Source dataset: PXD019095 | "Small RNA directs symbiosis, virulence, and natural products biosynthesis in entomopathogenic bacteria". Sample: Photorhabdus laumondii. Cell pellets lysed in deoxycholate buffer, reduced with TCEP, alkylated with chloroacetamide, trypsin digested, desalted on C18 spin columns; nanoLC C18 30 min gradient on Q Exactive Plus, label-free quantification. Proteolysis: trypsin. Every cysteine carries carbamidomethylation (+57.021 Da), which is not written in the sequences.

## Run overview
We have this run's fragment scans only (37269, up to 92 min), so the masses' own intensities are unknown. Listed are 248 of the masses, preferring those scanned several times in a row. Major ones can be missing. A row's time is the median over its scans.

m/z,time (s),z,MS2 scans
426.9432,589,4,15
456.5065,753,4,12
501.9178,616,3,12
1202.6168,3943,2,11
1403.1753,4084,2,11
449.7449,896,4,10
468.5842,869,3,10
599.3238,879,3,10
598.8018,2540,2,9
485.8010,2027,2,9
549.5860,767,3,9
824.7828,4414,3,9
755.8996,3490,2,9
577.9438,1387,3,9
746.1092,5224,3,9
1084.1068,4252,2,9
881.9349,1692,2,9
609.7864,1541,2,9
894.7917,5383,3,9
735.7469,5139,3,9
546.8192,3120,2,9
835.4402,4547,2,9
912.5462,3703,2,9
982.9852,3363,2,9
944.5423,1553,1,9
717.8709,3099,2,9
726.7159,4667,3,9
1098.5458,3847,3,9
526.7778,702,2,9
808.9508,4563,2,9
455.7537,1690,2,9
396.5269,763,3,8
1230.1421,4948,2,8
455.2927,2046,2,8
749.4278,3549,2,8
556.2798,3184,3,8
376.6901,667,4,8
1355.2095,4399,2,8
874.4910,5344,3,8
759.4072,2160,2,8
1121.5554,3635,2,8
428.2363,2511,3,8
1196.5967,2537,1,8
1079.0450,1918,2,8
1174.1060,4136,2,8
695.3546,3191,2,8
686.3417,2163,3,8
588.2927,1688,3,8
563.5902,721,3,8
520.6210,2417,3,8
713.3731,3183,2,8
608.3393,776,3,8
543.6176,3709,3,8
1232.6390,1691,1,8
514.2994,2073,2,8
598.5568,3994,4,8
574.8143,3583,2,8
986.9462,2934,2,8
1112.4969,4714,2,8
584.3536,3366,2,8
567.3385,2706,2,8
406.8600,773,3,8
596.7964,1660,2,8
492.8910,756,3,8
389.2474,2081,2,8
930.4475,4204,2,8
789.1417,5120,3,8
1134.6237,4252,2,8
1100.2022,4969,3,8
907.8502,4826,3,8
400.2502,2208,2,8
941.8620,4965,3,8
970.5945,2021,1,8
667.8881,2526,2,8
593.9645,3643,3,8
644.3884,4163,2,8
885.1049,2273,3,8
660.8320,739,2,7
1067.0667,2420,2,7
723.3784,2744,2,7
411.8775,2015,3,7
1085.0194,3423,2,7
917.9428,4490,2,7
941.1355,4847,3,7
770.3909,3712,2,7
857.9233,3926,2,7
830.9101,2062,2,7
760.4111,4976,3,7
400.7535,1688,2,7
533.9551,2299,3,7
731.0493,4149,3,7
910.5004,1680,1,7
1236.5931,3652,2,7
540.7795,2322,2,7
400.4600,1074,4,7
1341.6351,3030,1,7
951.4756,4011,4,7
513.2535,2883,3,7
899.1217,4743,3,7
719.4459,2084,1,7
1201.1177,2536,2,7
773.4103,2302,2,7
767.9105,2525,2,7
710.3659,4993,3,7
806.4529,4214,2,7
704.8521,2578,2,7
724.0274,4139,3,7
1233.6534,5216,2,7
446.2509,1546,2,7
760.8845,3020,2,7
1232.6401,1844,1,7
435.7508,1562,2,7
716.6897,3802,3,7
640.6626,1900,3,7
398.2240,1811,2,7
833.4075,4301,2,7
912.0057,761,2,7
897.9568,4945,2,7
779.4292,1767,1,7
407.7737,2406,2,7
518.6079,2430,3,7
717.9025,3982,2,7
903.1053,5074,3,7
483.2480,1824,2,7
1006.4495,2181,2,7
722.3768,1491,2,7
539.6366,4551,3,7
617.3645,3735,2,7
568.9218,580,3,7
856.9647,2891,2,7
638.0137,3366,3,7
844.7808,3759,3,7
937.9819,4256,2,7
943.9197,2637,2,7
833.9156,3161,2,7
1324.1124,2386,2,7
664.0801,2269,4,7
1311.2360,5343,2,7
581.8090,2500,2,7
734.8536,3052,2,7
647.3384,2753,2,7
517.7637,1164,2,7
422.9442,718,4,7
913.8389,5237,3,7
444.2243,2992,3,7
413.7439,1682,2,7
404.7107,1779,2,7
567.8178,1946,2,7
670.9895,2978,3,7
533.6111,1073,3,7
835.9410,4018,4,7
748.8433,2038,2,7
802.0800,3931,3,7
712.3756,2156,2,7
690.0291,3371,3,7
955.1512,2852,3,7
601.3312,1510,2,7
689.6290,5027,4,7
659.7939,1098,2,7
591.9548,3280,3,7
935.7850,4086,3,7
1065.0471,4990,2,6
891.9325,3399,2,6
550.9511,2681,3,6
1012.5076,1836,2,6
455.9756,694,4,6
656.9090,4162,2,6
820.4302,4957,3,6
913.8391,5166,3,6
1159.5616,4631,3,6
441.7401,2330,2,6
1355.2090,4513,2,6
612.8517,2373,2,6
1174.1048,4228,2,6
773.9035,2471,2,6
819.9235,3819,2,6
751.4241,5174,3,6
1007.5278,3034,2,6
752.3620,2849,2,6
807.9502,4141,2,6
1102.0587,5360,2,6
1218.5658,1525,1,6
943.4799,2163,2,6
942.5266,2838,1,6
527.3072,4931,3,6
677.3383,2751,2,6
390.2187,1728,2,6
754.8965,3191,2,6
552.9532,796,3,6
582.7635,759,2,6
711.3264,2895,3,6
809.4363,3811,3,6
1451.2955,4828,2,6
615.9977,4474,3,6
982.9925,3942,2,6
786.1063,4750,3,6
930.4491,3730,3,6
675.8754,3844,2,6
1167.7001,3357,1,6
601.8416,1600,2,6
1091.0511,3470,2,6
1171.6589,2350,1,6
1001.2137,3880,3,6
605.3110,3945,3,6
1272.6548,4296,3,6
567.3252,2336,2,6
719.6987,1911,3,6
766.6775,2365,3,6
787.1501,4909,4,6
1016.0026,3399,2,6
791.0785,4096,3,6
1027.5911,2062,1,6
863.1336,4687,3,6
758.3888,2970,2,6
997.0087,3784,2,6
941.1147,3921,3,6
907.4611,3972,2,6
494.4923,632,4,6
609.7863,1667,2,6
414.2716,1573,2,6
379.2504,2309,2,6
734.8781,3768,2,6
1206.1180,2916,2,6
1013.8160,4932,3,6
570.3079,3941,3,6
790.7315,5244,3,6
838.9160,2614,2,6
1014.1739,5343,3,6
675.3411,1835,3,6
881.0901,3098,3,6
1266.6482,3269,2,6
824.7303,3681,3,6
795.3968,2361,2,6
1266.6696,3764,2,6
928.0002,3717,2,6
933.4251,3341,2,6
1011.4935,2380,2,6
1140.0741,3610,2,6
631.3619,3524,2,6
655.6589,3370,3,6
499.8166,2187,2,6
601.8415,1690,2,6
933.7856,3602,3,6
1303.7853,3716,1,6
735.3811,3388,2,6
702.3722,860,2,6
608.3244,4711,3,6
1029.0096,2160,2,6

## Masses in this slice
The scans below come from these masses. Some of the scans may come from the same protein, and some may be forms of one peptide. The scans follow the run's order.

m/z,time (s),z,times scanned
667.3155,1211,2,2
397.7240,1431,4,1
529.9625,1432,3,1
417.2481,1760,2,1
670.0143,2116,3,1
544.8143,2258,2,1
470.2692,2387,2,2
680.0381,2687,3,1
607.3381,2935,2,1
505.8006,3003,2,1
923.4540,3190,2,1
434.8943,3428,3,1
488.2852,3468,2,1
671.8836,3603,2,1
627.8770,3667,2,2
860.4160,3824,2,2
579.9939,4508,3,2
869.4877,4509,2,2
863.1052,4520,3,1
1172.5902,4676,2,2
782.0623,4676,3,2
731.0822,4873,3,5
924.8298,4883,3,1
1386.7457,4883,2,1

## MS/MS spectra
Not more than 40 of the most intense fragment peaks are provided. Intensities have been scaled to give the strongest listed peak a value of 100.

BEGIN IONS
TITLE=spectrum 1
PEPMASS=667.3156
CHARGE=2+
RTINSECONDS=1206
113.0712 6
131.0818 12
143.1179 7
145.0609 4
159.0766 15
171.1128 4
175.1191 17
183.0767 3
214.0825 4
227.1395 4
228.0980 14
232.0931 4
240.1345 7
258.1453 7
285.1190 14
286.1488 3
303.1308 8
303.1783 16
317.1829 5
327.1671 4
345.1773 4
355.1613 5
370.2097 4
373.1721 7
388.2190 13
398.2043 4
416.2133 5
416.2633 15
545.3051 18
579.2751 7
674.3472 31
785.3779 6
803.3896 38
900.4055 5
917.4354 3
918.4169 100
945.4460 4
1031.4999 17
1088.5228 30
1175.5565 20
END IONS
Peak annotations: nothing assigned
Peptide matches: unidentified
Some peaks fit a peptide that may have been co-isolated: ASSGLNEEEIQR (2+, m/z 666.82): 159.0766 is b2+, 175.1191 is y1+, 303.1308 is b4+, 303.1783 is y2+, 416.2133 is b5+, 416.2633 is y3+, 545.3051 is y4+, 674.3472 is y5+, 803.3896 is y6+, 917.4354 is y7+

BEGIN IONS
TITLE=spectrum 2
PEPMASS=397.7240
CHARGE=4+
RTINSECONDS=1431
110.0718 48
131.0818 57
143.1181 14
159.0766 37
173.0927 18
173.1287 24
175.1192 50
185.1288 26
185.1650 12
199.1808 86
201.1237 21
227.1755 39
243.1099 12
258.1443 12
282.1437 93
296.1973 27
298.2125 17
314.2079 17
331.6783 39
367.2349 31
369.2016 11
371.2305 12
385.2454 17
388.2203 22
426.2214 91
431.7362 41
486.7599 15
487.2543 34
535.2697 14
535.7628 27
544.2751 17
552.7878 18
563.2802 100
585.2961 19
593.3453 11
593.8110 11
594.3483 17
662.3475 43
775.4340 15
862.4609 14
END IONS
Peak annotations: 110.0718 is imm H, 131.0818 is SA-CO internal, 159.0766 is SA internal, 173.1287 is LS-CO internal, 175.1192 is y1+, 199.1808 is a2+, 201.1237 is LS internal, 227.1755 is b2+, 243.1099 is NQ internal, 258.1443 is SAV internal, 282.1437 is y5++, 296.1973 is b3-H2O+, 314.2079 is b3+, 331.6783 is y6++, 367.2349 is b4-H2O+, 369.2016 is y3+, 371.2305 is LSAV internal, 385.2454 is b4+, 388.2203 is y7++, 426.2214 is y4+, 431.7362 is y8++, 486.7599 is y9-H2O++, 487.2543 is y9-NH3++, 544.2751 is y10-NH3++, 552.7878 is y10++, 563.2802 is y5+, 593.8110 is y11-NH3++, 662.3475 is y6+, 775.4340 is y7+, 862.4609 is y8+
Peptide matches:
1. LLSAVNQSLVHGGHR (99%)

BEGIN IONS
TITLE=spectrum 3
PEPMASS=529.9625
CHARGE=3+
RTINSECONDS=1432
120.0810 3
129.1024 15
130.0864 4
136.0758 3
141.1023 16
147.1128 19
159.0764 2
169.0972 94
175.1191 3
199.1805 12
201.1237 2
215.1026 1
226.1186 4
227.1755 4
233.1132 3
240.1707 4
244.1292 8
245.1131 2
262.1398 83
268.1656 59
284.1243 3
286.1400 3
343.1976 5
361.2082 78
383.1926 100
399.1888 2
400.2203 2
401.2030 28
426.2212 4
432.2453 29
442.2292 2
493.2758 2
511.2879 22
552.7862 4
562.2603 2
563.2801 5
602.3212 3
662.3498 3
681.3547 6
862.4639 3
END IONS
Same neutral mass as scan 2, at another charge and at about the same time. Shared peaks include that scan's b2+, y1+, y4+, y5+, y6+, y8+ and y10++.
Peak annotations: 175.1191 is y1+, 199.1805 is a2+, 227.1755 is b2+, 426.2212 is y4+, 552.7862 is y10++, 563.2801 is y5+, 602.3212 is y11++, 662.3498 is y6+, 681.3547 is y13++, 862.4639 is y8+
Peptide matches:
1. LLSAVNQSLVHGGHR (90%)

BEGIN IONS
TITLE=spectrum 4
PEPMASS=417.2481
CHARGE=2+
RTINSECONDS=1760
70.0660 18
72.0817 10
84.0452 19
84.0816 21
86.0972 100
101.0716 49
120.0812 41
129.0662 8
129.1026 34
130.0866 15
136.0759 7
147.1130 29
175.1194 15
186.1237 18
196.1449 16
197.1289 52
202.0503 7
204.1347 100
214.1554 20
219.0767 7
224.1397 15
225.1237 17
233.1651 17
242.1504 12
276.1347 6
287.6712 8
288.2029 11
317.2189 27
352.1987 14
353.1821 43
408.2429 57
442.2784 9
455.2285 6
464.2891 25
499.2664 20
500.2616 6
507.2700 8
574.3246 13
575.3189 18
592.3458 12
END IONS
Peak annotations: 84.0452 is imm Q-NH3, 84.0816 is imm K-NH3, 86.0972 is imm L/I, 101.0716 is a1+, 120.0812 is imm F, 129.1026 is y1-H2O+, 130.0866 is y1-NH3+, 147.1130 is y1+, 186.1237 is y2-H2O+, 204.1347 is y2+, 214.1554 is a2+, 224.1397 is b2-H2O+, 225.1237 is b2-NH3+, 242.1504 is b2+, 276.1347 is QF internal, 317.2189 is y3+, 352.1987 is b3-H2O+, 353.1821 is b3-NH3+, 408.2429 is parent-H2O++, 464.2891 is y4+, 499.2664 is b4-H2O+, 500.2616 is b4-H2O+ 13C, 575.3189 is y5-NH3+, 592.3458 is y5+
Peptide matches:
1. QLQFIGK (99%)

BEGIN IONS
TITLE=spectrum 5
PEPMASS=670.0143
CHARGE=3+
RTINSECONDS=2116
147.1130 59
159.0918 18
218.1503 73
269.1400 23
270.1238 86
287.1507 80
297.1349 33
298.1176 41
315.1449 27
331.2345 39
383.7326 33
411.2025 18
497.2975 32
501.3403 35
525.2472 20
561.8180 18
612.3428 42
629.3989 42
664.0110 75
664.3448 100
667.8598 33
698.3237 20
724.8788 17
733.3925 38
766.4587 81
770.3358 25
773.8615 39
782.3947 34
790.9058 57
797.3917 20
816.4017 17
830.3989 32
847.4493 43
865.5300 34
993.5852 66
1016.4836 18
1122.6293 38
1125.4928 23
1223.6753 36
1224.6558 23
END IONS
Peak annotations: 147.1130 is y1+, 159.0918 is imm W, 218.1503 is y2+, 287.1507 is a2+, 297.1349 is b2-H2O+, 298.1176 is b2-NH3+, 315.1449 is b2+, 331.2345 is y3+, 383.7326 is y7++, 411.2025 is b3-NH3+, 497.2975 is y10++, 501.3403 is y5+, 525.2472 is b4-H2O+, 561.8180 is y11++, 612.3428 is y12++, 629.3989 is y6+, 664.0110 is parent-H2O+++, 664.3448 is parent-NH3+++, 667.8598 is y13-NH3++, 724.8788 is y14-NH3++, 733.3925 is y14++, 766.4587 is y7+, 773.8615 is b14-H2O++, 782.3947 is y15-NH3++, 790.9058 is y15++, 830.3989 is b15-H2O++, 847.4493 is y16++, 865.5300 is y8+, 993.5852 is y10+, 1122.6293 is y11+, 1125.4928 is b10-H2O+, 1223.6753 is y12+
Peptide matches:
1. QWLDNQTEGAVHQGIIAK (99%)

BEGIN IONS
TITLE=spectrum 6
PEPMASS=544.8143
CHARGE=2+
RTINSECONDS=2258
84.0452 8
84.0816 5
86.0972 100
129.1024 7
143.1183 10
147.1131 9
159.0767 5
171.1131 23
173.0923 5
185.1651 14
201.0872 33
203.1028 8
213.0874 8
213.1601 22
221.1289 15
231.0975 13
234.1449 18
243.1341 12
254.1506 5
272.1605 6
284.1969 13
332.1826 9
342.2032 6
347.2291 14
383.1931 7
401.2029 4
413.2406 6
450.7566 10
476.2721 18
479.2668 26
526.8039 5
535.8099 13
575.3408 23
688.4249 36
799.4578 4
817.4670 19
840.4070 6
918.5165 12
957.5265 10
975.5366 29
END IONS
Peak annotations: 84.0452 is imm E-H2O, 84.0816 is imm K-NH3, 86.0972 is imm L/I, 129.1024 is y1-H2O+, 143.1183 is a2+, 147.1131 is y1+, 159.0767 is GT internal, 171.1131 is b2+, 185.1651 is LV-CO internal, 203.1028 is TE-CO internal, 213.0874 is TE-H2O internal, 213.1601 is LV internal, 231.0975 is TE internal, 234.1449 is y2+, 243.1341 is EL internal, 254.1506 is b3-H2O+, 272.1605 is b3+, 342.2032 is ELV internal, 347.2291 is y3+, 383.1931 is b4-H2O+, 401.2029 is b4+, 450.7566 is y8-H2O++, 476.2721 is y4+, 479.2668 is y9-H2O++, 535.8099 is parent-H2O++, 575.3408 is y5+, 688.4249 is y6+, 799.4578 is y7-H2O+, 817.4670 is y7+, 918.5165 is y8+, 957.5265 is y9-H2O+, 975.5366 is y9+
Peptide matches:
1. LGTELVELSK (99%)

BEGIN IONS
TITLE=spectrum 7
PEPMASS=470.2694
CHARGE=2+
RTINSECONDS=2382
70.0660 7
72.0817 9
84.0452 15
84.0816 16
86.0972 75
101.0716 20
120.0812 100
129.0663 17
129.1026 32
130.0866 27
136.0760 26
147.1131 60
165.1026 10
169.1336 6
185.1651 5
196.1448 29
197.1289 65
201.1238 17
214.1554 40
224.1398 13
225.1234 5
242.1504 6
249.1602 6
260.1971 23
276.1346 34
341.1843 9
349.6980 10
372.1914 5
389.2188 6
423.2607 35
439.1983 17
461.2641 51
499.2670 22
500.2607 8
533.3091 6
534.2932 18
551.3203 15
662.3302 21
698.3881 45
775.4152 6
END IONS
Peak annotations: 84.0452 is imm Q-NH3, 84.0816 is imm K-NH3, 86.0972 is imm L/I, 101.0716 is a1+, 120.0812 is imm F, 129.1026 is y1-H2O+, 130.0866 is y1-NH3+, 136.0760 is imm Y, 147.1131 is y1+, 214.1554 is a2+, 224.1398 is b2-H2O+, 225.1234 is b2-NH3+, 242.1504 is b2+, 260.1971 is y2+, 276.1346 is FQ internal, 341.1843 is y5-NH3++, 349.6980 is y5++, 372.1914 is b3-NH3+, 389.2188 is b3+, 423.2607 is y3+, 439.1983 is FQY internal, 461.2641 is parent-H2O++, 499.2670 is b4-H2O+, 533.3091 is y4-H2O+, 534.2932 is y4-NH3+, 551.3203 is y4+, 662.3302 is b5-H2O+, 698.3881 is y5+, 775.4152 is b6-H2O+
Peptide matches:
1. QIFQYLK (99%)

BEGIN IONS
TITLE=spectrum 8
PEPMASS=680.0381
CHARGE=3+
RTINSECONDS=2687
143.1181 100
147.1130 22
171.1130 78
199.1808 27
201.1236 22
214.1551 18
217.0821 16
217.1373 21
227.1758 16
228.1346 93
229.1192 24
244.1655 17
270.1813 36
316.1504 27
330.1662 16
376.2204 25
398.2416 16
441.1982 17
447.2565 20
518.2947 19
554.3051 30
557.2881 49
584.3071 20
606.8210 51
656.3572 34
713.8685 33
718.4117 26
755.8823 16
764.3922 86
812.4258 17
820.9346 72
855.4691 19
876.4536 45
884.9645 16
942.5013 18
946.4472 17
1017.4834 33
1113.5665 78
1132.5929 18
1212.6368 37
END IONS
Peak annotations: 143.1181 is a2+, 147.1130 is y1+, 171.1130 is b2+, 201.1236 is SL internal, 217.0821 is TD internal, 228.1346 is VQ internal, 270.1813 is b3+, 316.1504 is TDV internal, 330.1662 is LTD internal, 376.2204 is y3+, 398.2416 is b4+, 447.2565 is y4+, 518.2947 is y5+, 557.2881 is y11++, 606.8210 is y12++, 656.3572 is y13++, 713.8685 is y14++, 718.4117 is y7+, 755.8823 is y15-NH3++, 764.3922 is y15++, 812.4258 is y16-NH3++, 820.9346 is y16++, 855.4691 is y8+, 876.4536 is y17-NH3++, 884.9645 is y17++, 942.5013 is y9+, 1113.5665 is y11+, 1212.6368 is y12+
Peptide matches:
1. GIVQLTDVVGNSHSLAATQK (99%)

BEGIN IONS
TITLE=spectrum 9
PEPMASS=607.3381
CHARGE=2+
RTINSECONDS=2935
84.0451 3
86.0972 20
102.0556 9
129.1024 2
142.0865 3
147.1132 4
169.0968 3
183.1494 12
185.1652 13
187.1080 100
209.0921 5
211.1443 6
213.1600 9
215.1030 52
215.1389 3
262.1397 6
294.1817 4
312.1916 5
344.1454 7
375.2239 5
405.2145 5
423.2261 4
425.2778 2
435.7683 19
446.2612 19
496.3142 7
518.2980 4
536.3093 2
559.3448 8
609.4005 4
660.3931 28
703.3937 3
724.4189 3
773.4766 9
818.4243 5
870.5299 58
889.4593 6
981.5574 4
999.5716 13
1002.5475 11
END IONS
Peak annotations: 84.0451 is imm E-H2O, 86.0972 is imm L/I, 102.0556 is imm E, 129.1024 is y1-H2O+, 147.1132 is y1+, 183.1494 is PI-CO internal, 187.1080 is a2+, 211.1443 is PI internal, 215.1030 is b2+, 215.1389 is IT internal, 262.1397 is y2+, 294.1817 is PIT-H2O internal, 312.1916 is PIT internal, 344.1454 is b3+, 375.2239 is y3+, 425.2778 is PITI internal, 435.7683 is y8++, 446.2612 is y4+, 496.3142 is PITIA internal, 559.3448 is y5+, 609.4005 is PITIAL internal, 660.3931 is y6+, 773.4766 is y7+, 870.5299 is y8+, 981.5574 is y9-H2O+, 999.5716 is y9+
Peptide matches:
1. DVEPITIALDK (99%)
Probably mixed in: LVLADGLIDASK (2+, m/z 607.86): 213.1600 is b2+, 703.3937 is y7+, 818.4243 is y8+, 889.4593 is y9+, 1002.5475 is y10+

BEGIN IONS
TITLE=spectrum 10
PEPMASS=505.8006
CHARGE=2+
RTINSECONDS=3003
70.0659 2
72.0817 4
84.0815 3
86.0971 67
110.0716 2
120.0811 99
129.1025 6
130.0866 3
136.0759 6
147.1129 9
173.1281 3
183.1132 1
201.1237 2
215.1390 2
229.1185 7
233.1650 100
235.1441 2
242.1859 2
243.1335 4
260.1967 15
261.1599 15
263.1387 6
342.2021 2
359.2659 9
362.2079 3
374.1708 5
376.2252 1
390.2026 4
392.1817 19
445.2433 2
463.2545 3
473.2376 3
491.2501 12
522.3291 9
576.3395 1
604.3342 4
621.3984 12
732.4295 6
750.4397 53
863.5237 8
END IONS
Peak annotations: 72.0817 is imm V, 84.0815 is imm K-NH3, 86.0971 is imm L/I, 120.0811 is imm F, 129.1025 is y1-H2O+, 130.0866 is y1-NH3+, 136.0759 is imm Y, 147.1129 is y1+, 201.1237 is EV-CO internal, 215.1390 is IE-CO internal, 229.1185 is EV internal, 233.1650 is a2+, 235.1441 is VY-CO internal, 242.1859 is y2-H2O+, 243.1335 is IE internal, 260.1967 is y2+, 261.1599 is b2+, 263.1387 is VY internal, 342.2021 is IEV internal, 359.2659 is y3+, 362.2079 is a3+, 374.1708 is EVY-H2O internal, 376.2252 is YVL internal, 390.2026 is b3+, 392.1817 is EVY internal, 491.2501 is EVYV internal, 522.3291 is y4+, 621.3984 is y5+, 732.4295 is y6-H2O+, 750.4397 is y6+, 863.5237 is y7+
Peptide matches:
1. FIEVYVLK (99%)

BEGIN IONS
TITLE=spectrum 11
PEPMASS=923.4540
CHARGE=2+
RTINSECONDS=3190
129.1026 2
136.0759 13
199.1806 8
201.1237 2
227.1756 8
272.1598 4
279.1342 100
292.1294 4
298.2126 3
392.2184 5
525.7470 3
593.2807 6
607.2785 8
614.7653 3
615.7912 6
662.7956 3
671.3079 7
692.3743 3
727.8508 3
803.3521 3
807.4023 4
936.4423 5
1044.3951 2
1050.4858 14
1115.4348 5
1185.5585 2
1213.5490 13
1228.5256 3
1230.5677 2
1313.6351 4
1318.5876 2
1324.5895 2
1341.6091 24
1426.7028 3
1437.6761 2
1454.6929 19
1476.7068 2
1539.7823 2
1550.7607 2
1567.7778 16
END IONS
Peak annotations: nothing assigned
Peptide matches: not identified

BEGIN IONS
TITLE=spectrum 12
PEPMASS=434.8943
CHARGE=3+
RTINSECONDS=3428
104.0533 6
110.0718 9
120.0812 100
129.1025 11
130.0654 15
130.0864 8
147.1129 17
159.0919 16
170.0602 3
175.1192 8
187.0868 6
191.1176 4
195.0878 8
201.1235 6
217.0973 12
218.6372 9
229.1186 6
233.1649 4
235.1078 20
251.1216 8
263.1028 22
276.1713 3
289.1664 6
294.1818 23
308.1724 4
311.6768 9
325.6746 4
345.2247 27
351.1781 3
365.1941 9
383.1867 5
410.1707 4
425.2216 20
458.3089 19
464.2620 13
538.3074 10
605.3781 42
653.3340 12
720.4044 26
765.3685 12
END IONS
Peak annotations: 104.0533 is imm M, 110.0718 is imm H, 120.0812 is imm F, 129.1025 is y1-H2O+, 130.0864 is y1-NH3+, 147.1129 is y1+, 159.0919 is imm W, 195.0878 is GH internal, 201.1235 is DI-CO internal, 229.1186 is DI internal, 276.1713 is y2-H2O+, 294.1818 is y2+, 308.1724 is b3+, 325.6746 is b6++, 351.1781 is GHGV internal, 365.1941 is b4+, 383.1867 is b7++, 425.2216 is y3+, 464.2620 is b5+, 538.3074 is y4+, 653.3340 is y5+, 765.3685 is b7+
Peptide matches:
1. LGHGVWDIMFK (99%)

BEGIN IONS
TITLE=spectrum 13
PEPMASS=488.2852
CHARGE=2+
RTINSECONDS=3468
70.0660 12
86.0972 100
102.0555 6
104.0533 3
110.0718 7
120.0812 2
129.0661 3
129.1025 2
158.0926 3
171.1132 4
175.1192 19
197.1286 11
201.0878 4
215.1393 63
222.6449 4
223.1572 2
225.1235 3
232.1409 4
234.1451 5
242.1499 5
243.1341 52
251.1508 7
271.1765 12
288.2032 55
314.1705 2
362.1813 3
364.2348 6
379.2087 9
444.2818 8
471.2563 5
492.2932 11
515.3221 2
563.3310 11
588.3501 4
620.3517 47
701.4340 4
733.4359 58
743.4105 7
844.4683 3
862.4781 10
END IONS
Peak annotations: 86.0972 is imm L/I, 102.0555 is imm E, 120.0812 is imm F, 129.0661 is GA internal, 158.0926 is y1-NH3+, 171.1132 is LG internal, 175.1192 is y1+, 215.1393 is a2+, 225.1235 is b2-H2O+, 232.1409 is y2+, 242.1499 is LGA internal, 243.1341 is b2+, 362.1813 is y3-NH3+, 379.2087 is y3+, 492.2932 is y4+, 563.3310 is y5+, 620.3517 is y6+, 733.4359 is y7+, 844.4683 is y8-H2O+, 862.4781 is y8+
Peptide matches:
1. LELGALFGR (99%)

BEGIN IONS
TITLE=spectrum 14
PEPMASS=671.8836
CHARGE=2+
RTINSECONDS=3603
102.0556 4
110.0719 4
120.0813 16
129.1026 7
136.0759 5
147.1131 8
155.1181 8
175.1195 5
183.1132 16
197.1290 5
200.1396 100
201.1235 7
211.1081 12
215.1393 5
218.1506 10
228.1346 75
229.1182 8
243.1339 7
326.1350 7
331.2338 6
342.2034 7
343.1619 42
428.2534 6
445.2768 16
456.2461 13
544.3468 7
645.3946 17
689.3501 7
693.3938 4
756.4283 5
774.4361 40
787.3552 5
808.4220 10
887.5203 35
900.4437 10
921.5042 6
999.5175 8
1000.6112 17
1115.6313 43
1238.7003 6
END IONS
Peak annotations: 102.0556 is imm E, 129.1026 is y1-H2O+, 147.1131 is y1+, 200.1396 is a2+, 201.1235 is y2-NH3+, 211.1081 is b2-NH3+, 215.1393 is LE-CO internal, 218.1506 is y2+, 228.1346 is b2+, 229.1182 is LD internal, 243.1339 is LE internal, 326.1350 is b3-NH3+, 331.2338 is y3+, 342.2034 is LDL internal, 343.1619 is b3+, 428.2534 is y4-NH3+, 445.2768 is y4+, 456.2461 is b4+, 544.3468 is y5+, 645.3946 is y6+, 756.4283 is y7-H2O+, 774.4361 is y7+, 887.5203 is y8+, 1000.6112 is y9+, 1115.6313 is y10+
Peptide matches:
1. NLDLLETVNLAK (99%)

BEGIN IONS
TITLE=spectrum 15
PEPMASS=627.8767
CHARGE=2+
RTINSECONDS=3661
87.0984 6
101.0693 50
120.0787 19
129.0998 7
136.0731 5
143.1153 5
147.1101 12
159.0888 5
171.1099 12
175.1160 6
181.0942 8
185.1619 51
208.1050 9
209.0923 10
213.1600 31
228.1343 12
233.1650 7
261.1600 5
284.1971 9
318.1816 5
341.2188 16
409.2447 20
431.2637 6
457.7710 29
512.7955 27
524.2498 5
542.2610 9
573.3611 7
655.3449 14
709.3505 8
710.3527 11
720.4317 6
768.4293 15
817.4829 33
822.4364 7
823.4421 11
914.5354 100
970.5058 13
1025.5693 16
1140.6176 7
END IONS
Peak annotations: 101.0693 is imm Q, 120.0787 is imm F, 129.0998 is y1-H2O+, 213.1600 is b2+, 228.1343 is VQ internal, 341.2188 is b3+, 409.2447 is y7++, 457.7710 is y8++, 512.7955 is y9-H2O++, 542.2610 is PPFAE internal, 573.3611 is y5+, 655.3449 is PPFAEL internal, 720.4317 is y6+, 817.4829 is y7+, 914.5354 is y8+, 1025.5693 is y9-NH3+
Peptide matches:
1. IVQPPFAELIK (99%)
Probably mixed in: IGLFLYDNLGK (2+, m/z 626.85): 147.1101 is y1+, 171.1099 is b2+, 284.1971 is b3+, 431.2637 is b4+, 709.3505 is y6+, 822.4364 is b7+

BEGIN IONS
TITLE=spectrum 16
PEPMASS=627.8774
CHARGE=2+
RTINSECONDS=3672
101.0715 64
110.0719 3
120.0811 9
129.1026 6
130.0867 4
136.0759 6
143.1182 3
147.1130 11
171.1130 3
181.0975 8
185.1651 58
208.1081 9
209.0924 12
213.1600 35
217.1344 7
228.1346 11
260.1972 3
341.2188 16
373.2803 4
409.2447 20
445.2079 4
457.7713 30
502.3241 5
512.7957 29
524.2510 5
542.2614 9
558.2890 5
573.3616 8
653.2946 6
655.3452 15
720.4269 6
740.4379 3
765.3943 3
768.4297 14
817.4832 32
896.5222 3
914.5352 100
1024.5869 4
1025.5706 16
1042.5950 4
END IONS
Same precursor as scan 15 and at about the same time. Shared peaks include that scan's b2+, b3+, y5+, y6+, y7+, y7++, y8+ and y8++.
Peak annotations: 101.0715 is imm Q, 120.0811 is imm F, 129.1026 is y1-H2O+, 130.0867 is y1-NH3+, 147.1130 is y1+, 185.1651 is a2+, 213.1600 is b2+, 228.1346 is VQ internal, 260.1972 is y2+, 341.2188 is b3+, 373.2803 is y3+, 409.2447 is y7++, 445.2079 is PFAE internal, 457.7713 is y8++, 502.3241 is y4+, 512.7957 is y9-H2O++, 542.2614 is PPFAE internal, 558.2890 is PFAEL internal, 573.3616 is y5+, 655.3452 is PPFAEL internal, 720.4269 is y6+, 817.4832 is y7+, 896.5222 is y8-H2O+, 914.5352 is y8+, 1024.5869 is y9-H2O+, 1025.5706 is y9-NH3+, 1042.5950 is y9+
Peptide matches:
1. IVQPPFAELIK (99%)

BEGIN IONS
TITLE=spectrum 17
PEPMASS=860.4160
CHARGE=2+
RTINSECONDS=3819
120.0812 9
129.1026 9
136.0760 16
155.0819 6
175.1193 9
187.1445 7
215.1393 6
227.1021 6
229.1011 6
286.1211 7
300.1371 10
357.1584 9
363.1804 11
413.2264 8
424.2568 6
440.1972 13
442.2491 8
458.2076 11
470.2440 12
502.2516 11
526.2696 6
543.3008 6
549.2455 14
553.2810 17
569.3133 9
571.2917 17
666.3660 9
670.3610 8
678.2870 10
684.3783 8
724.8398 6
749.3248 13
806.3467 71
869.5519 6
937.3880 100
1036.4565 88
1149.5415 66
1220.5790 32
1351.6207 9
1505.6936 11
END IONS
Peak annotations: 155.0819 is GP internal, 175.1193 is y1+, 187.1445 is a2+, 215.1393 is b2+, 229.1011 is PM internal, 286.1211 is GPM internal, 300.1371 is PMA internal, 357.1584 is GPMA internal, 363.1804 is y3+, 413.2264 is PMAL internal, 543.3008 is a6+, 549.2455 is y5+, 553.2810 is b6-H2O+, 571.2917 is b6+, 666.3660 is b7-H2O+, 678.2870 is y6+, 684.3783 is b7+, 724.8398 is y14++, 749.3248 is y7+, 806.3467 is y8+, 937.3880 is y9+, 1036.4565 is y10+, 1149.5415 is y11+, 1220.5790 is y12+, 1351.6207 is y13+, 1505.6936 is y15+
Peptide matches:
1. LTGPMALVMGAEGEGMR (99%)

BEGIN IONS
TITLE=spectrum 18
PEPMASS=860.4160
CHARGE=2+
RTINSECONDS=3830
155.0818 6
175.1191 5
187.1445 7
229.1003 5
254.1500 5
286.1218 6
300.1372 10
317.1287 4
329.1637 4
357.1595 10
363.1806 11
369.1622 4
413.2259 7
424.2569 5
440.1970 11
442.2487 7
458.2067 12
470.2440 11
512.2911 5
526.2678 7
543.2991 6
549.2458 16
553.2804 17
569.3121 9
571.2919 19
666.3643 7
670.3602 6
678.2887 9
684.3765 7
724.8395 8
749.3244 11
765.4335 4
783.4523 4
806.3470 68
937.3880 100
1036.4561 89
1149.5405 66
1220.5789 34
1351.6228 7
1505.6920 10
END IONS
Same precursor as scan 17 and at about the same time. Shared peaks include scan 17's y8+, y9+, y10+, y11+, y12+, y13+, y14++ and y15+.
Peak annotations: 155.0818 is GP internal, 175.1191 is y1+, 187.1445 is a2+, 229.1003 is PM internal, 254.1500 is b3-H2O+, 286.1218 is GPM internal, 300.1372 is PMA internal, 357.1595 is GPMA internal, 363.1806 is y3+, 413.2259 is PMAL internal, 512.2911 is PMALV internal, 543.2991 is a6+, 549.2458 is y5+, 553.2804 is b6-H2O+, 571.2919 is b6+, 666.3643 is b7-H2O+, 678.2887 is y6+, 684.3765 is b7+, 724.8395 is y14++, 749.3244 is y7+, 765.4335 is b8-H2O+, 806.3470 is y8+, 937.3880 is y9+, 1036.4561 is y10+, 1149.5405 is y11+, 1220.5789 is y12+, 1351.6228 is y13+, 1505.6920 is y15+
Peptide matches:
1. LTGPMALVMGAEGEGMR (99%)

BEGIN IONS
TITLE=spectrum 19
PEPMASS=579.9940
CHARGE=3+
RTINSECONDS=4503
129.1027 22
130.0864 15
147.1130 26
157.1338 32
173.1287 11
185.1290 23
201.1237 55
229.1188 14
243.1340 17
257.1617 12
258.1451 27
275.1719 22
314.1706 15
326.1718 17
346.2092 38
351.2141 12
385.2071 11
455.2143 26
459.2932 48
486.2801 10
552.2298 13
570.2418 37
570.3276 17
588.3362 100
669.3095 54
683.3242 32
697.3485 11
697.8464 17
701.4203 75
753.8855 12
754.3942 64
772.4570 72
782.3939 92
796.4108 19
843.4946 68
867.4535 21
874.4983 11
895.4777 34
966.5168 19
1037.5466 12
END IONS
Peak annotations: 129.1027 is y1-H2O+, 130.0864 is y1-NH3+, 147.1130 is y1+, 157.1338 is LA-CO internal, 185.1290 is LA internal, 201.1237 is LD-CO internal, 229.1188 is LD internal, 243.1340 is IE internal, 257.1617 is y2-H2O+, 258.1451 is y2-NH3+, 275.1719 is y2+, 314.1706 is AIE internal, 326.1718 is PLD internal, 346.2092 is y3+, 351.2141 is y6++, 385.2071 is AAIE internal, 455.2143 is PLDE internal, 459.2932 is y4+, 570.2418 is PLDED internal, 570.3276 is y5-H2O+, 588.3362 is y5+, 669.3095 is b6+, 683.3242 is PLDEDL internal, 701.4203 is y6+, 754.3942 is a7+, 772.4570 is y7+, 782.3939 is b7+, 843.4946 is y8+, 895.4777 is b8+, 966.5168 is b9+, 1037.5466 is b10+
Peptide matches:
1. VPLDEDLLAAIELAQK (99%)

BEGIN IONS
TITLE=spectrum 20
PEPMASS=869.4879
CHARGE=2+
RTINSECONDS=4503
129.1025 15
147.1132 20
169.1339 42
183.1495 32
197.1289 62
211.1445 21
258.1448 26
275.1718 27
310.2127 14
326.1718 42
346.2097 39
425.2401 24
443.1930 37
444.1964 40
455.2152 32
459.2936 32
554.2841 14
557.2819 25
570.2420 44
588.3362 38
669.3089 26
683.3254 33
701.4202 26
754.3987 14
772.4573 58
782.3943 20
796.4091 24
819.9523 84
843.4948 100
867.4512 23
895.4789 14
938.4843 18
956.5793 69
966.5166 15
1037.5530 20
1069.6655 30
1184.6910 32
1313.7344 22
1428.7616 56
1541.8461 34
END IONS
Same neutral mass as scan 19, at another charge and at about the same time. Shared peaks include that scan's y1+, y2+, y3+, y4+, y5+, y6+, y7+ and y8+.
Peak annotations: 129.1025 is y1-H2O+, 147.1132 is y1+, 169.1339 is a2+, 183.1495 is PL-CO internal, 197.1289 is b2+, 211.1445 is PL internal, 258.1448 is y2-NH3+, 275.1718 is y2+, 310.2127 is b3+, 326.1718 is PLD internal, 346.2097 is y3+, 425.2401 is b4+, 455.2152 is PLDE internal, 459.2936 is y4+, 554.2841 is b5+, 570.2420 is PLDED internal, 588.3362 is y5+, 669.3089 is b6+, 683.3254 is PLDEDL internal, 701.4202 is y6+, 754.3987 is a7+, 772.4573 is y7+, 782.3943 is b7+, 819.9523 is y15++, 843.4948 is y8+, 895.4789 is b8+, 956.5793 is y9+, 966.5166 is b9+, 1037.5530 is b10+, 1069.6655 is y10+, 1184.6910 is y11+, 1313.7344 is y12+, 1428.7616 is y13+, 1541.8461 is y14+
Peptide matches:
1. VPLDEDLLAAIELAQK (99%)

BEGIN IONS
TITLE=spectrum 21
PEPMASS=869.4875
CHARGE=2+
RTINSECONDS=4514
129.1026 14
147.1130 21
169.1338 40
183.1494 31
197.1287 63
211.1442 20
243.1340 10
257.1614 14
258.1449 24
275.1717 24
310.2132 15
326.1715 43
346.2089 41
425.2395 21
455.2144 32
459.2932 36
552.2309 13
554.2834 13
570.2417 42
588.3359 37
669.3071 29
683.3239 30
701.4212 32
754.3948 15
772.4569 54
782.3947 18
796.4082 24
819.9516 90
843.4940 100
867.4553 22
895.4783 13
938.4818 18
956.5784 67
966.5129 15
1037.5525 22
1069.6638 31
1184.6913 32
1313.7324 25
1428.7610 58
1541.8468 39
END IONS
The same neutral mass as scan 19, in a different charge state and at about the same time. Recurring here: scan 19's y1+, y2+, y3+, y4+, y5+, y6+, y7+ and y8+.
Peak annotations: 129.1026 is y1-H2O+, 147.1130 is y1+, 169.1338 is a2+, 183.1494 is PL-CO internal, 197.1287 is b2+, 211.1442 is PL internal, 243.1340 is IE internal, 257.1614 is y2-H2O+, 258.1449 is y2-NH3+, 275.1717 is y2+, 310.2132 is b3+, 326.1715 is PLD internal, 346.2089 is y3+, 425.2395 is b4+, 455.2144 is PLDE internal, 459.2932 is y4+, 554.2834 is b5+, 570.2417 is PLDED internal, 588.3359 is y5+, 669.3071 is b6+, 683.3239 is PLDEDL internal, 701.4212 is y6+, 754.3948 is a7+, 772.4569 is y7+, 782.3947 is b7+, 819.9516 is y15++, 843.4940 is y8+, 895.4783 is b8+, 956.5784 is y9+, 966.5129 is b9+, 1037.5525 is b10+, 1069.6638 is y10+, 1184.6913 is y11+, 1313.7324 is y12+, 1428.7610 is y13+, 1541.8468 is y14+
Peptide matches:
1. VPLDEDLLAAIELAQK (99%)

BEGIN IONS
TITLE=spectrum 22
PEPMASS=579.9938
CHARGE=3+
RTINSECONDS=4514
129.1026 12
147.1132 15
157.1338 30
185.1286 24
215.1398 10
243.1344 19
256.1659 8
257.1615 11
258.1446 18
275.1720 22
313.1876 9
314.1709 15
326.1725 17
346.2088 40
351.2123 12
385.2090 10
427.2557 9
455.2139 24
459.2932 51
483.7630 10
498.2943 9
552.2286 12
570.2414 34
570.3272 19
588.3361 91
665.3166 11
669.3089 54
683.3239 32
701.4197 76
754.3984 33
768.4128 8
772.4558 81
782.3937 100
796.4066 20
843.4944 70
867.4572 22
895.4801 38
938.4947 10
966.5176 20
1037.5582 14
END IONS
The same precursor as scan 19 and at about the same time. Shared peaks include scan 19's y2+, y3+, y4+, y5+, y6+, y6++, y7+ and y8+.
Peak annotations: 129.1026 is y1-H2O+, 147.1132 is y1+, 157.1338 is LA-CO internal, 185.1286 is LA internal, 215.1398 is IE-CO internal, 243.1344 is IE internal, 256.1659 is LAA internal, 257.1615 is y2-H2O+, 258.1446 is y2-NH3+, 275.1720 is y2+, 313.1876 is LAQ internal, 314.1709 is AIE internal, 326.1725 is PLD internal, 346.2088 is y3+, 351.2123 is y6++, 385.2090 is AAIE internal, 427.2557 is AIEL internal, 455.2139 is PLDE internal, 459.2932 is y4+, 570.2414 is PLDED internal, 570.3272 is y5-H2O+, 588.3361 is y5+, 669.3089 is b6+, 683.3239 is PLDEDL internal, 701.4197 is y6+, 754.3984 is a7+, 772.4558 is y7+, 782.3937 is b7+, 843.4944 is y8+, 895.4801 is b8+, 966.5176 is b9+, 1037.5582 is b10+
Peptide matches:
1. VPLDEDLLAAIELAQK (99%)

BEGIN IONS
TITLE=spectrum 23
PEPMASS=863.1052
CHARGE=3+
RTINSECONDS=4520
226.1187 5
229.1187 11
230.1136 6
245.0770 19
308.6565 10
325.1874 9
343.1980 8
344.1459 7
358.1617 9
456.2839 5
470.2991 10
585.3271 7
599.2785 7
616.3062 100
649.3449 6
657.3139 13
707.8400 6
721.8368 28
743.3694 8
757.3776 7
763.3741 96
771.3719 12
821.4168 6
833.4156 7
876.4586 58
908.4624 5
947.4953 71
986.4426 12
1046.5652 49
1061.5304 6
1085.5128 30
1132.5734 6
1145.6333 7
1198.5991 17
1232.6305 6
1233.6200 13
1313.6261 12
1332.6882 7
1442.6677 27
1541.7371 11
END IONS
Peak annotations: 226.1187 is b2-H2O+, 229.1187 is ID internal, 230.1136 is QT internal, 245.0770 is DE internal, 308.6565 is y5++, 344.1459 is DEV internal, 358.1617 is IDE internal, 470.2991 is b4+, 585.3271 is b5+, 599.2785 is y5-NH3+, 616.3062 is y5+, 657.3139 is b12++, 721.8368 is b13++, 763.3741 is y6+, 771.3719 is b14++, 876.4586 is y7+, 947.4953 is y8+, 986.4426 is b9+, 1046.5652 is y9+, 1085.5128 is b10+, 1145.6333 is y10+, 1198.5991 is b11+, 1313.6261 is b12+, 1442.6677 is b13+, 1541.7371 is b14+
Peptide matches:
1. DKLIDGNDDVIDEVVALFPQTDR (99%)

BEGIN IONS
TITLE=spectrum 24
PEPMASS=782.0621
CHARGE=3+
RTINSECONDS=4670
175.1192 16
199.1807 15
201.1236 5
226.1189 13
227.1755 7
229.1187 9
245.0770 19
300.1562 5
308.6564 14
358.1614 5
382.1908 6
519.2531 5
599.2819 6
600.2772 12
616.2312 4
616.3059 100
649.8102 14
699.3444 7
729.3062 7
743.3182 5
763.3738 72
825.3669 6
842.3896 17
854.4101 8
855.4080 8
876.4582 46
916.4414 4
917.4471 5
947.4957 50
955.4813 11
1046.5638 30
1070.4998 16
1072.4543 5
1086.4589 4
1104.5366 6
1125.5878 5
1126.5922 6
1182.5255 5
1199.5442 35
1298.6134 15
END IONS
Relative to scan 23, this peptide measures about 243.13 Da lighter. Recurring here: scan 23's y5+, y5++, y6+, y7+, y8+ and y9+. Moved by the same mass: scan 23's b4+ to 227.1755 (b2+ here), b9+ to 743.3182 (b7+ here), b10+ to 842.3896 (b8+ here), b11+ to 955.4813 (b9+ here), b12+ to 1070.4998 (b10+ here).
Peak annotations: 175.1192 is y1+, 199.1807 is a2+, 201.1236 is ID-CO internal, 226.1189 is PQ internal, 227.1755 is b2+, 229.1187 is ID internal, 245.0770 is DE internal, 308.6564 is y5++, 358.1614 is IDE internal, 382.1908 is y6++, 519.2531 is y4+, 599.2819 is y5-NH3+, 616.3059 is y5+, 743.3182 is b7+, 763.3738 is y6+, 825.3669 is b8-NH3+, 842.3896 is b8+, 876.4582 is y7+, 947.4957 is y8+, 955.4813 is b9+, 1046.5638 is y9+, 1070.4998 is b10+, 1182.5255 is b11-NH3+, 1199.5442 is b11+, 1298.6134 is b12+
Peptide matches:
1. LIDGNDDVIDEVVALFPQTDR (99%)

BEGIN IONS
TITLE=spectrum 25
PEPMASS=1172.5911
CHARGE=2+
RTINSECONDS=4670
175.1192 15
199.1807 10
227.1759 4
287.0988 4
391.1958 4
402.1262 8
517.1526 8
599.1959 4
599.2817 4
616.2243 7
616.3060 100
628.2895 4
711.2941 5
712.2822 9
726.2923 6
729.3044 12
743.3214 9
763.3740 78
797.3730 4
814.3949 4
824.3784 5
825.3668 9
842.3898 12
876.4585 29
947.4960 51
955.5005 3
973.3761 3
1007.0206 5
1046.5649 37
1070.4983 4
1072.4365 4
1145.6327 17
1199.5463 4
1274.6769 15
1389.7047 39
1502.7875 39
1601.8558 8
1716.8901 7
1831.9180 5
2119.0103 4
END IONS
Same neutral mass as scan 24, at another charge and at about the same time. Recurring here: scan 24's b10+, b11+, y1+, y5+, y6+, y7+, y8+ and y9+.
Peak annotations: 175.1192 is y1+, 199.1807 is a2+, 227.1759 is b2+, 287.0988 is DGN internal, 391.1958 is y3+, 402.1262 is DGND internal, 599.2817 is y5-NH3+, 616.3060 is y5+, 628.2895 is b6+, 726.2923 is b7-NH3+, 743.3214 is b7+, 763.3740 is y6+, 814.3949 is a8+, 824.3784 is b8-H2O+, 825.3668 is b8-NH3+, 842.3898 is b8+, 876.4585 is y7+, 947.4960 is y8+, 1046.5649 is y9+, 1070.4983 is b10+, 1145.6327 is y10+, 1199.5463 is b11+, 1274.6769 is y11+, 1389.7047 is y12+, 1502.7875 is y13+, 1601.8558 is y14+, 1716.8901 is y15+, 1831.9180 is y16+
Peptide matches:
1. LIDGNDDVIDEVVALFPQTDR (99%)

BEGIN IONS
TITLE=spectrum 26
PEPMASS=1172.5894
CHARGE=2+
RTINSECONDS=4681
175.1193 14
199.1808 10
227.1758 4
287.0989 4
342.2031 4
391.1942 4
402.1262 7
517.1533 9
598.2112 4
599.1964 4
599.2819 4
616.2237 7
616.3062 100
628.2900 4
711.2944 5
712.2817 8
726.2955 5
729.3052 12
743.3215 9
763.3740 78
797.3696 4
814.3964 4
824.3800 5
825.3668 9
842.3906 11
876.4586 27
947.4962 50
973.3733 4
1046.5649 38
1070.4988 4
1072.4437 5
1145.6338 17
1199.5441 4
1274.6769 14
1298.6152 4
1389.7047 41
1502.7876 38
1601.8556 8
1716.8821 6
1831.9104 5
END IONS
The same neutral mass as scan 24, in a different charge state and at about the same time. Shared peaks include that scan's b11+, b12+, y1+, y5+, y6+, y7+, y8+ and y9+.
Peak annotations: 175.1193 is y1+, 199.1808 is a2+, 227.1758 is b2+, 287.0989 is DGN internal, 342.2031 is b3+, 391.1942 is y3+, 402.1262 is DGND internal, 599.2819 is y5-NH3+, 616.3062 is y5+, 628.2900 is b6+, 726.2955 is b7-NH3+, 743.3215 is b7+, 763.3740 is y6+, 814.3964 is a8+, 824.3800 is b8-H2O+, 825.3668 is b8-NH3+, 842.3906 is b8+, 876.4586 is y7+, 947.4962 is y8+, 1046.5649 is y9+, 1070.4988 is b10+, 1145.6338 is y10+, 1199.5441 is b11+, 1274.6769 is y11+, 1298.6152 is b12+, 1389.7047 is y12+, 1502.7876 is y13+, 1601.8556 is y14+, 1716.8821 is y15+, 1831.9104 is y16+
Peptide matches:
1. LIDGNDDVIDEVVALFPQTDR (99%)

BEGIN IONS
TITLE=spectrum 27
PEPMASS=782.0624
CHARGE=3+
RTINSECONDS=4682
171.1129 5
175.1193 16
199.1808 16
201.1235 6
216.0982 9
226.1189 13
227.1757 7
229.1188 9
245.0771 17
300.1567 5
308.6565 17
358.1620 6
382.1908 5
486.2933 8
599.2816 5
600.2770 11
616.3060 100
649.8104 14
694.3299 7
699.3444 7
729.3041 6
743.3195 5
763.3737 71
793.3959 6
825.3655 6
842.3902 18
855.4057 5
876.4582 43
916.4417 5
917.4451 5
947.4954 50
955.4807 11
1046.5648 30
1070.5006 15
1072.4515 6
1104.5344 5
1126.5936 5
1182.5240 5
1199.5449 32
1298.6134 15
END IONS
The same precursor as scan 24 and at about the same time. Shared peaks include scan 24's y1+, y5+, y5++, y6+, y6++, y7+, y8+ and y9+.
Peak annotations: 171.1129 is VA internal, 175.1193 is y1+, 199.1808 is a2+, 201.1235 is ID-CO internal, 226.1189 is PQ internal, 227.1757 is b2+, 229.1188 is ID internal, 245.0771 is DE internal, 308.6565 is y5++, 358.1620 is IDE internal, 382.1908 is y6++, 599.2816 is y5-NH3+, 616.3060 is y5+, 743.3195 is b7+, 763.3737 is y6+, 825.3655 is b8-NH3+, 842.3902 is b8+, 876.4582 is y7+, 947.4954 is y8+, 955.4807 is b9+, 1046.5648 is y9+, 1070.5006 is b10+, 1182.5240 is b11-NH3+, 1199.5449 is b11+, 1298.6134 is b12+
Peptide matches:
1. LIDGNDDVIDEVVALFPQTDR (99%)

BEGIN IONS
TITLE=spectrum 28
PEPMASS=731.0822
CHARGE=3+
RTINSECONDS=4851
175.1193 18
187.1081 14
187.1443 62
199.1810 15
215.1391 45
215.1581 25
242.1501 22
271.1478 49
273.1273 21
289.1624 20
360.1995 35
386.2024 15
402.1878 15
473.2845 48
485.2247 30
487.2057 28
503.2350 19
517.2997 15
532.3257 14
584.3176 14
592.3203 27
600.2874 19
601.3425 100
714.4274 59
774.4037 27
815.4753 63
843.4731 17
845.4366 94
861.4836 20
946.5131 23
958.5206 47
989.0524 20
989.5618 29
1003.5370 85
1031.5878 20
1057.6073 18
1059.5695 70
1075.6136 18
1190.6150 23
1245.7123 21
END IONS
Peak annotations: 175.1193 is y1+, 187.1443 is a2+, 215.1391 is b2+, 242.1501 is IQ internal, 271.1478 is y2-H2O+, 289.1624 is y2+, 360.1995 is y3+, 473.2845 is y4+, 532.3257 is PLIHA internal, 584.3176 is y5-NH3+, 601.3425 is y5+, 714.4274 is y6+, 815.4753 is y7+, 946.5131 is y8+, 989.0524 is y18++, 989.5618 is y18++ 13C, 1003.5370 is y9+, 1057.6073 is b10-H2O+, 1075.6136 is b10+, 1245.7123 is b12+
Peptide matches:
1. LTPLIHALESIGMTIQLANR (99%)

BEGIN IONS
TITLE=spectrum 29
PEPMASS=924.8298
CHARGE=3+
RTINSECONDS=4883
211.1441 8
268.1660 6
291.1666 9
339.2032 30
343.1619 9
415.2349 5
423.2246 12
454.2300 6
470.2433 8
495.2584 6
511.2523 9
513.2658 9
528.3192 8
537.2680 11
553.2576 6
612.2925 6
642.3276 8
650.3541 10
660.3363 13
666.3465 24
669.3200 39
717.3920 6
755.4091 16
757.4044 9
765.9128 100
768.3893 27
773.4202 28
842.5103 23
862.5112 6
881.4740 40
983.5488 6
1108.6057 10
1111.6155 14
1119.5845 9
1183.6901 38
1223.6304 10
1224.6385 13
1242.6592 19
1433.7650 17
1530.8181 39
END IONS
Peak annotations: 211.1441 is LP internal, 268.1660 is PGI internal, 291.1666 is y3+, 339.2032 is PLQ internal, 343.1619 is b4+, 415.2349 is PGIF internal, 423.2246 is PPID internal, 454.2300 is y4+, 470.2433 is PLQM internal, 495.2584 is b6-H2O+, 511.2523 is y5+, 513.2658 is b6+, 528.3192 is PGIFL internal, 537.2680 is PPIDN internal, 642.3276 is b7-H2O+, 650.3541 is PPIDNI internal, 660.3363 is b7+, 669.3200 is y7+, 717.3920 is y14++, 755.4091 is b8-H2O+, 757.4044 is y15-NH3++, 765.9128 is y15++, 768.3893 is y8+, 773.4202 is b8+, 881.4740 is y9+, 983.5488 is b10+, 1108.6057 is y11+, 1111.6155 is b11+, 1223.6304 is y12+, 1224.6385 is b12-H2O+, 1242.6592 is b12+, 1433.7650 is y14+, 1530.8181 is y15+
Peptide matches:
1. TGSPGIFLPLQMPPIDNILVGTGYGSK (99%)

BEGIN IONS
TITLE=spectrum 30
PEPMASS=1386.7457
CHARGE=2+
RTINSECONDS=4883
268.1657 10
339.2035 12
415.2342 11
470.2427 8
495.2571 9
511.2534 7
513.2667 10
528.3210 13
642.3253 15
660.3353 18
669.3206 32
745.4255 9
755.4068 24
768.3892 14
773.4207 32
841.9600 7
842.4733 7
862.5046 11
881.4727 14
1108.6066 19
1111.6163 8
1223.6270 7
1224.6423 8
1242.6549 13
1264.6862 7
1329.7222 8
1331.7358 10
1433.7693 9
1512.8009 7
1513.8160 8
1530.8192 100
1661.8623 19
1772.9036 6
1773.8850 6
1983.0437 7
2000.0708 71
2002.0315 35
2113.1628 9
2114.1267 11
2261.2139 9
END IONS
Same neutral mass as scan 29, at another charge and at about the same time. Shared peaks include scan 29's y5+, y7+, y8+, y9+, y11+, y12+, y14+ and y15+.
Peak annotations: 268.1657 is PGI internal, 339.2035 is PLQ internal, 415.2342 is PGIF internal, 470.2427 is PLQM internal, 495.2571 is b6-H2O+, 511.2534 is y5+, 513.2667 is b6+, 528.3210 is PGIFL internal, 642.3253 is b7-H2O+, 660.3353 is b7+, 669.3206 is y7+, 745.4255 is a8+, 755.4068 is b8-H2O+, 768.3892 is y8+, 773.4207 is b8+, 881.4727 is y9+, 1108.6066 is y11+, 1111.6163 is b11+, 1223.6270 is y12+, 1224.6423 is b12-H2O+, 1242.6549 is b12+, 1433.7693 is y14+, 1512.8009 is y15-H2O+, 1513.8160 is y15-H2O+ 13C, 1530.8192 is y15+, 1661.8623 is y16+, 1772.9036 is y17-NH3+, 1773.8850 is y17-NH3+ 13C, 1983.0437 is y19-NH3+, 2000.0708 is y19+
Peptide matches:
1. TGSPGIFLPLQMPPIDNILVGTGYGSK (90%)

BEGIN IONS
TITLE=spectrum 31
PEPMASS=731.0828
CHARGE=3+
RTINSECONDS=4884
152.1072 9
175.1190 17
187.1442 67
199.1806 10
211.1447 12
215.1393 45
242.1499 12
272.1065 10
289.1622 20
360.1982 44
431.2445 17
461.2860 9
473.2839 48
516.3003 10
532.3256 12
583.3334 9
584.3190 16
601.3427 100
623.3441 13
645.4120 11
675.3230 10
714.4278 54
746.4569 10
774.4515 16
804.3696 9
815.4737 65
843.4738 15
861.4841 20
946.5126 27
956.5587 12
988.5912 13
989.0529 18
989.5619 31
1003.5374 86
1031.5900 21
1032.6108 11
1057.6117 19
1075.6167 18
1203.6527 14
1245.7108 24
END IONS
Same precursor as scan 28. Shared peaks include scan 28's y3+, y4+, y5+, y6+, y7+, y8+, y9+ and y18++.
Peak annotations: 175.1190 is y1+, 187.1442 is a2+, 211.1447 is PL internal, 215.1393 is b2+, 242.1499 is IQ internal, 289.1622 is y2+, 360.1982 is y3+, 461.2860 is PLIH internal, 473.2839 is y4+, 532.3256 is PLIHA internal, 584.3190 is y5-NH3+, 601.3427 is y5+, 645.4120 is PLIHAL internal, 714.4278 is y6+, 746.4569 is b7+, 815.4737 is y7+, 946.5126 is y8+, 988.5912 is b9+, 989.0529 is y18++, 989.5619 is y18++ 13C, 1003.5374 is y9+, 1057.6117 is b10-H2O+, 1075.6167 is b10+, 1203.6527 is y11+, 1245.7108 is b12+
Peptide matches:
1. LTPLIHALESIGMTIQLANR (99%)

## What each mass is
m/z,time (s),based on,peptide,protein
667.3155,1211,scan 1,not assigned,-
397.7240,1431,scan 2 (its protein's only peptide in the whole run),LLSAVNQSLVHGGHR,moaD (rests on one peptide)
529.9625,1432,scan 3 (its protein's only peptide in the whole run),LLSAVNQSLVHGGHR,moaD (rests on one peptide)
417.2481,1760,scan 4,QLQFIGK,darP
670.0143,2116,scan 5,QWLDNQTEGAVHQGIIAK,rlmB
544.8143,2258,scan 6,LGTELVELSK,darP
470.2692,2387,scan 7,QIFQYLK,darP
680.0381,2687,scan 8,GIVQLTDVVGNSHSLAATQK,Photorhabdus luminescens subsp. laumondii TTO1 complete genome segment 12/17 (Q7N1Y5)
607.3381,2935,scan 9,DVEPITIALDK,darP
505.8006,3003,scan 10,FIEVYVLK,rlmB
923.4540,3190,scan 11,not assigned,-
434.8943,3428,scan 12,LGHGVWDIMFK,trmB
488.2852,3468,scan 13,LELGALFGR,trmB
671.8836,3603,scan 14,NLDLLETVNLAK,Photorhabdus luminescens subsp. laumondii TTO1 complete genome segment 12/17 (Q7N1Y5)
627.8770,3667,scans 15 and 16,IVQPPFAELIK,trmB
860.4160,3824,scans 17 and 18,LTGPMALVMGAEGEGMR,rlmB
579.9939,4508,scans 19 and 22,VPLDEDLLAAIELAQK,darP
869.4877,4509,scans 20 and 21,VPLDEDLLAAIELAQK,darP
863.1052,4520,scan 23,DKLIDGNDDVIDEVVALFPQTDR,darP
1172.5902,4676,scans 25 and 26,LIDGNDDVIDEVVALFPQTDR,darP
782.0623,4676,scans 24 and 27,LIDGNDDVIDEVVALFPQTDR,darP
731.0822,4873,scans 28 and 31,LTPLIHALESIGMTIQLANR,rlmB
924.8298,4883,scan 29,TGSPGIFLPLQMPPIDNILVGTGYGSK,Photorhabdus luminescens subsp. laumondii TTO1 complete genome segment 12/17 (Q7N1Y5)
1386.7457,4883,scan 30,TGSPGIFLPLQMPPIDNILVGTGYGSK,Photorhabdus luminescens subsp. laumondii TTO1 complete genome segment 12/17 (Q7N1Y5)

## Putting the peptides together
- Scans 4, 6, 7, 9, 19, 20, 21, 22, 23, 24, 25, 26 and 27: 7 peptides of Dual-action ribosomal maturation protein DarP (darP, Q7N042). These scans cover residues 39-48, 54-69, 78-84, 90-100, 120-142 and 167-173 of its 179 residues.
- Scans 5, 10, 17, 18, 28 and 31: 4 peptides of 23S rRNA (guanosine-2'-O-)-methyltransferase RlmB (rlmB, Q7MYU6). These scans cover residues 22-29, 36-73 and 187-203 of its 244 residues.
- Scans 8, 14, 29 and 30: 3 peptides of Photorhabdus luminescens subsp. laumondii TTO1 complete genome segment 12/17 (plu3329, Q7N1Y5). These scans cover residues 104-123, 154-165 and 365-391 of its 423 residues.
- Scans 12, 13, 15 and 16: 3 peptides of tRNA (guanine-N(7)-)-methyltransferase (trmB, Q7N7H9). These scans cover residues 54-62, 156-166 and 226-236 of its 239 residues.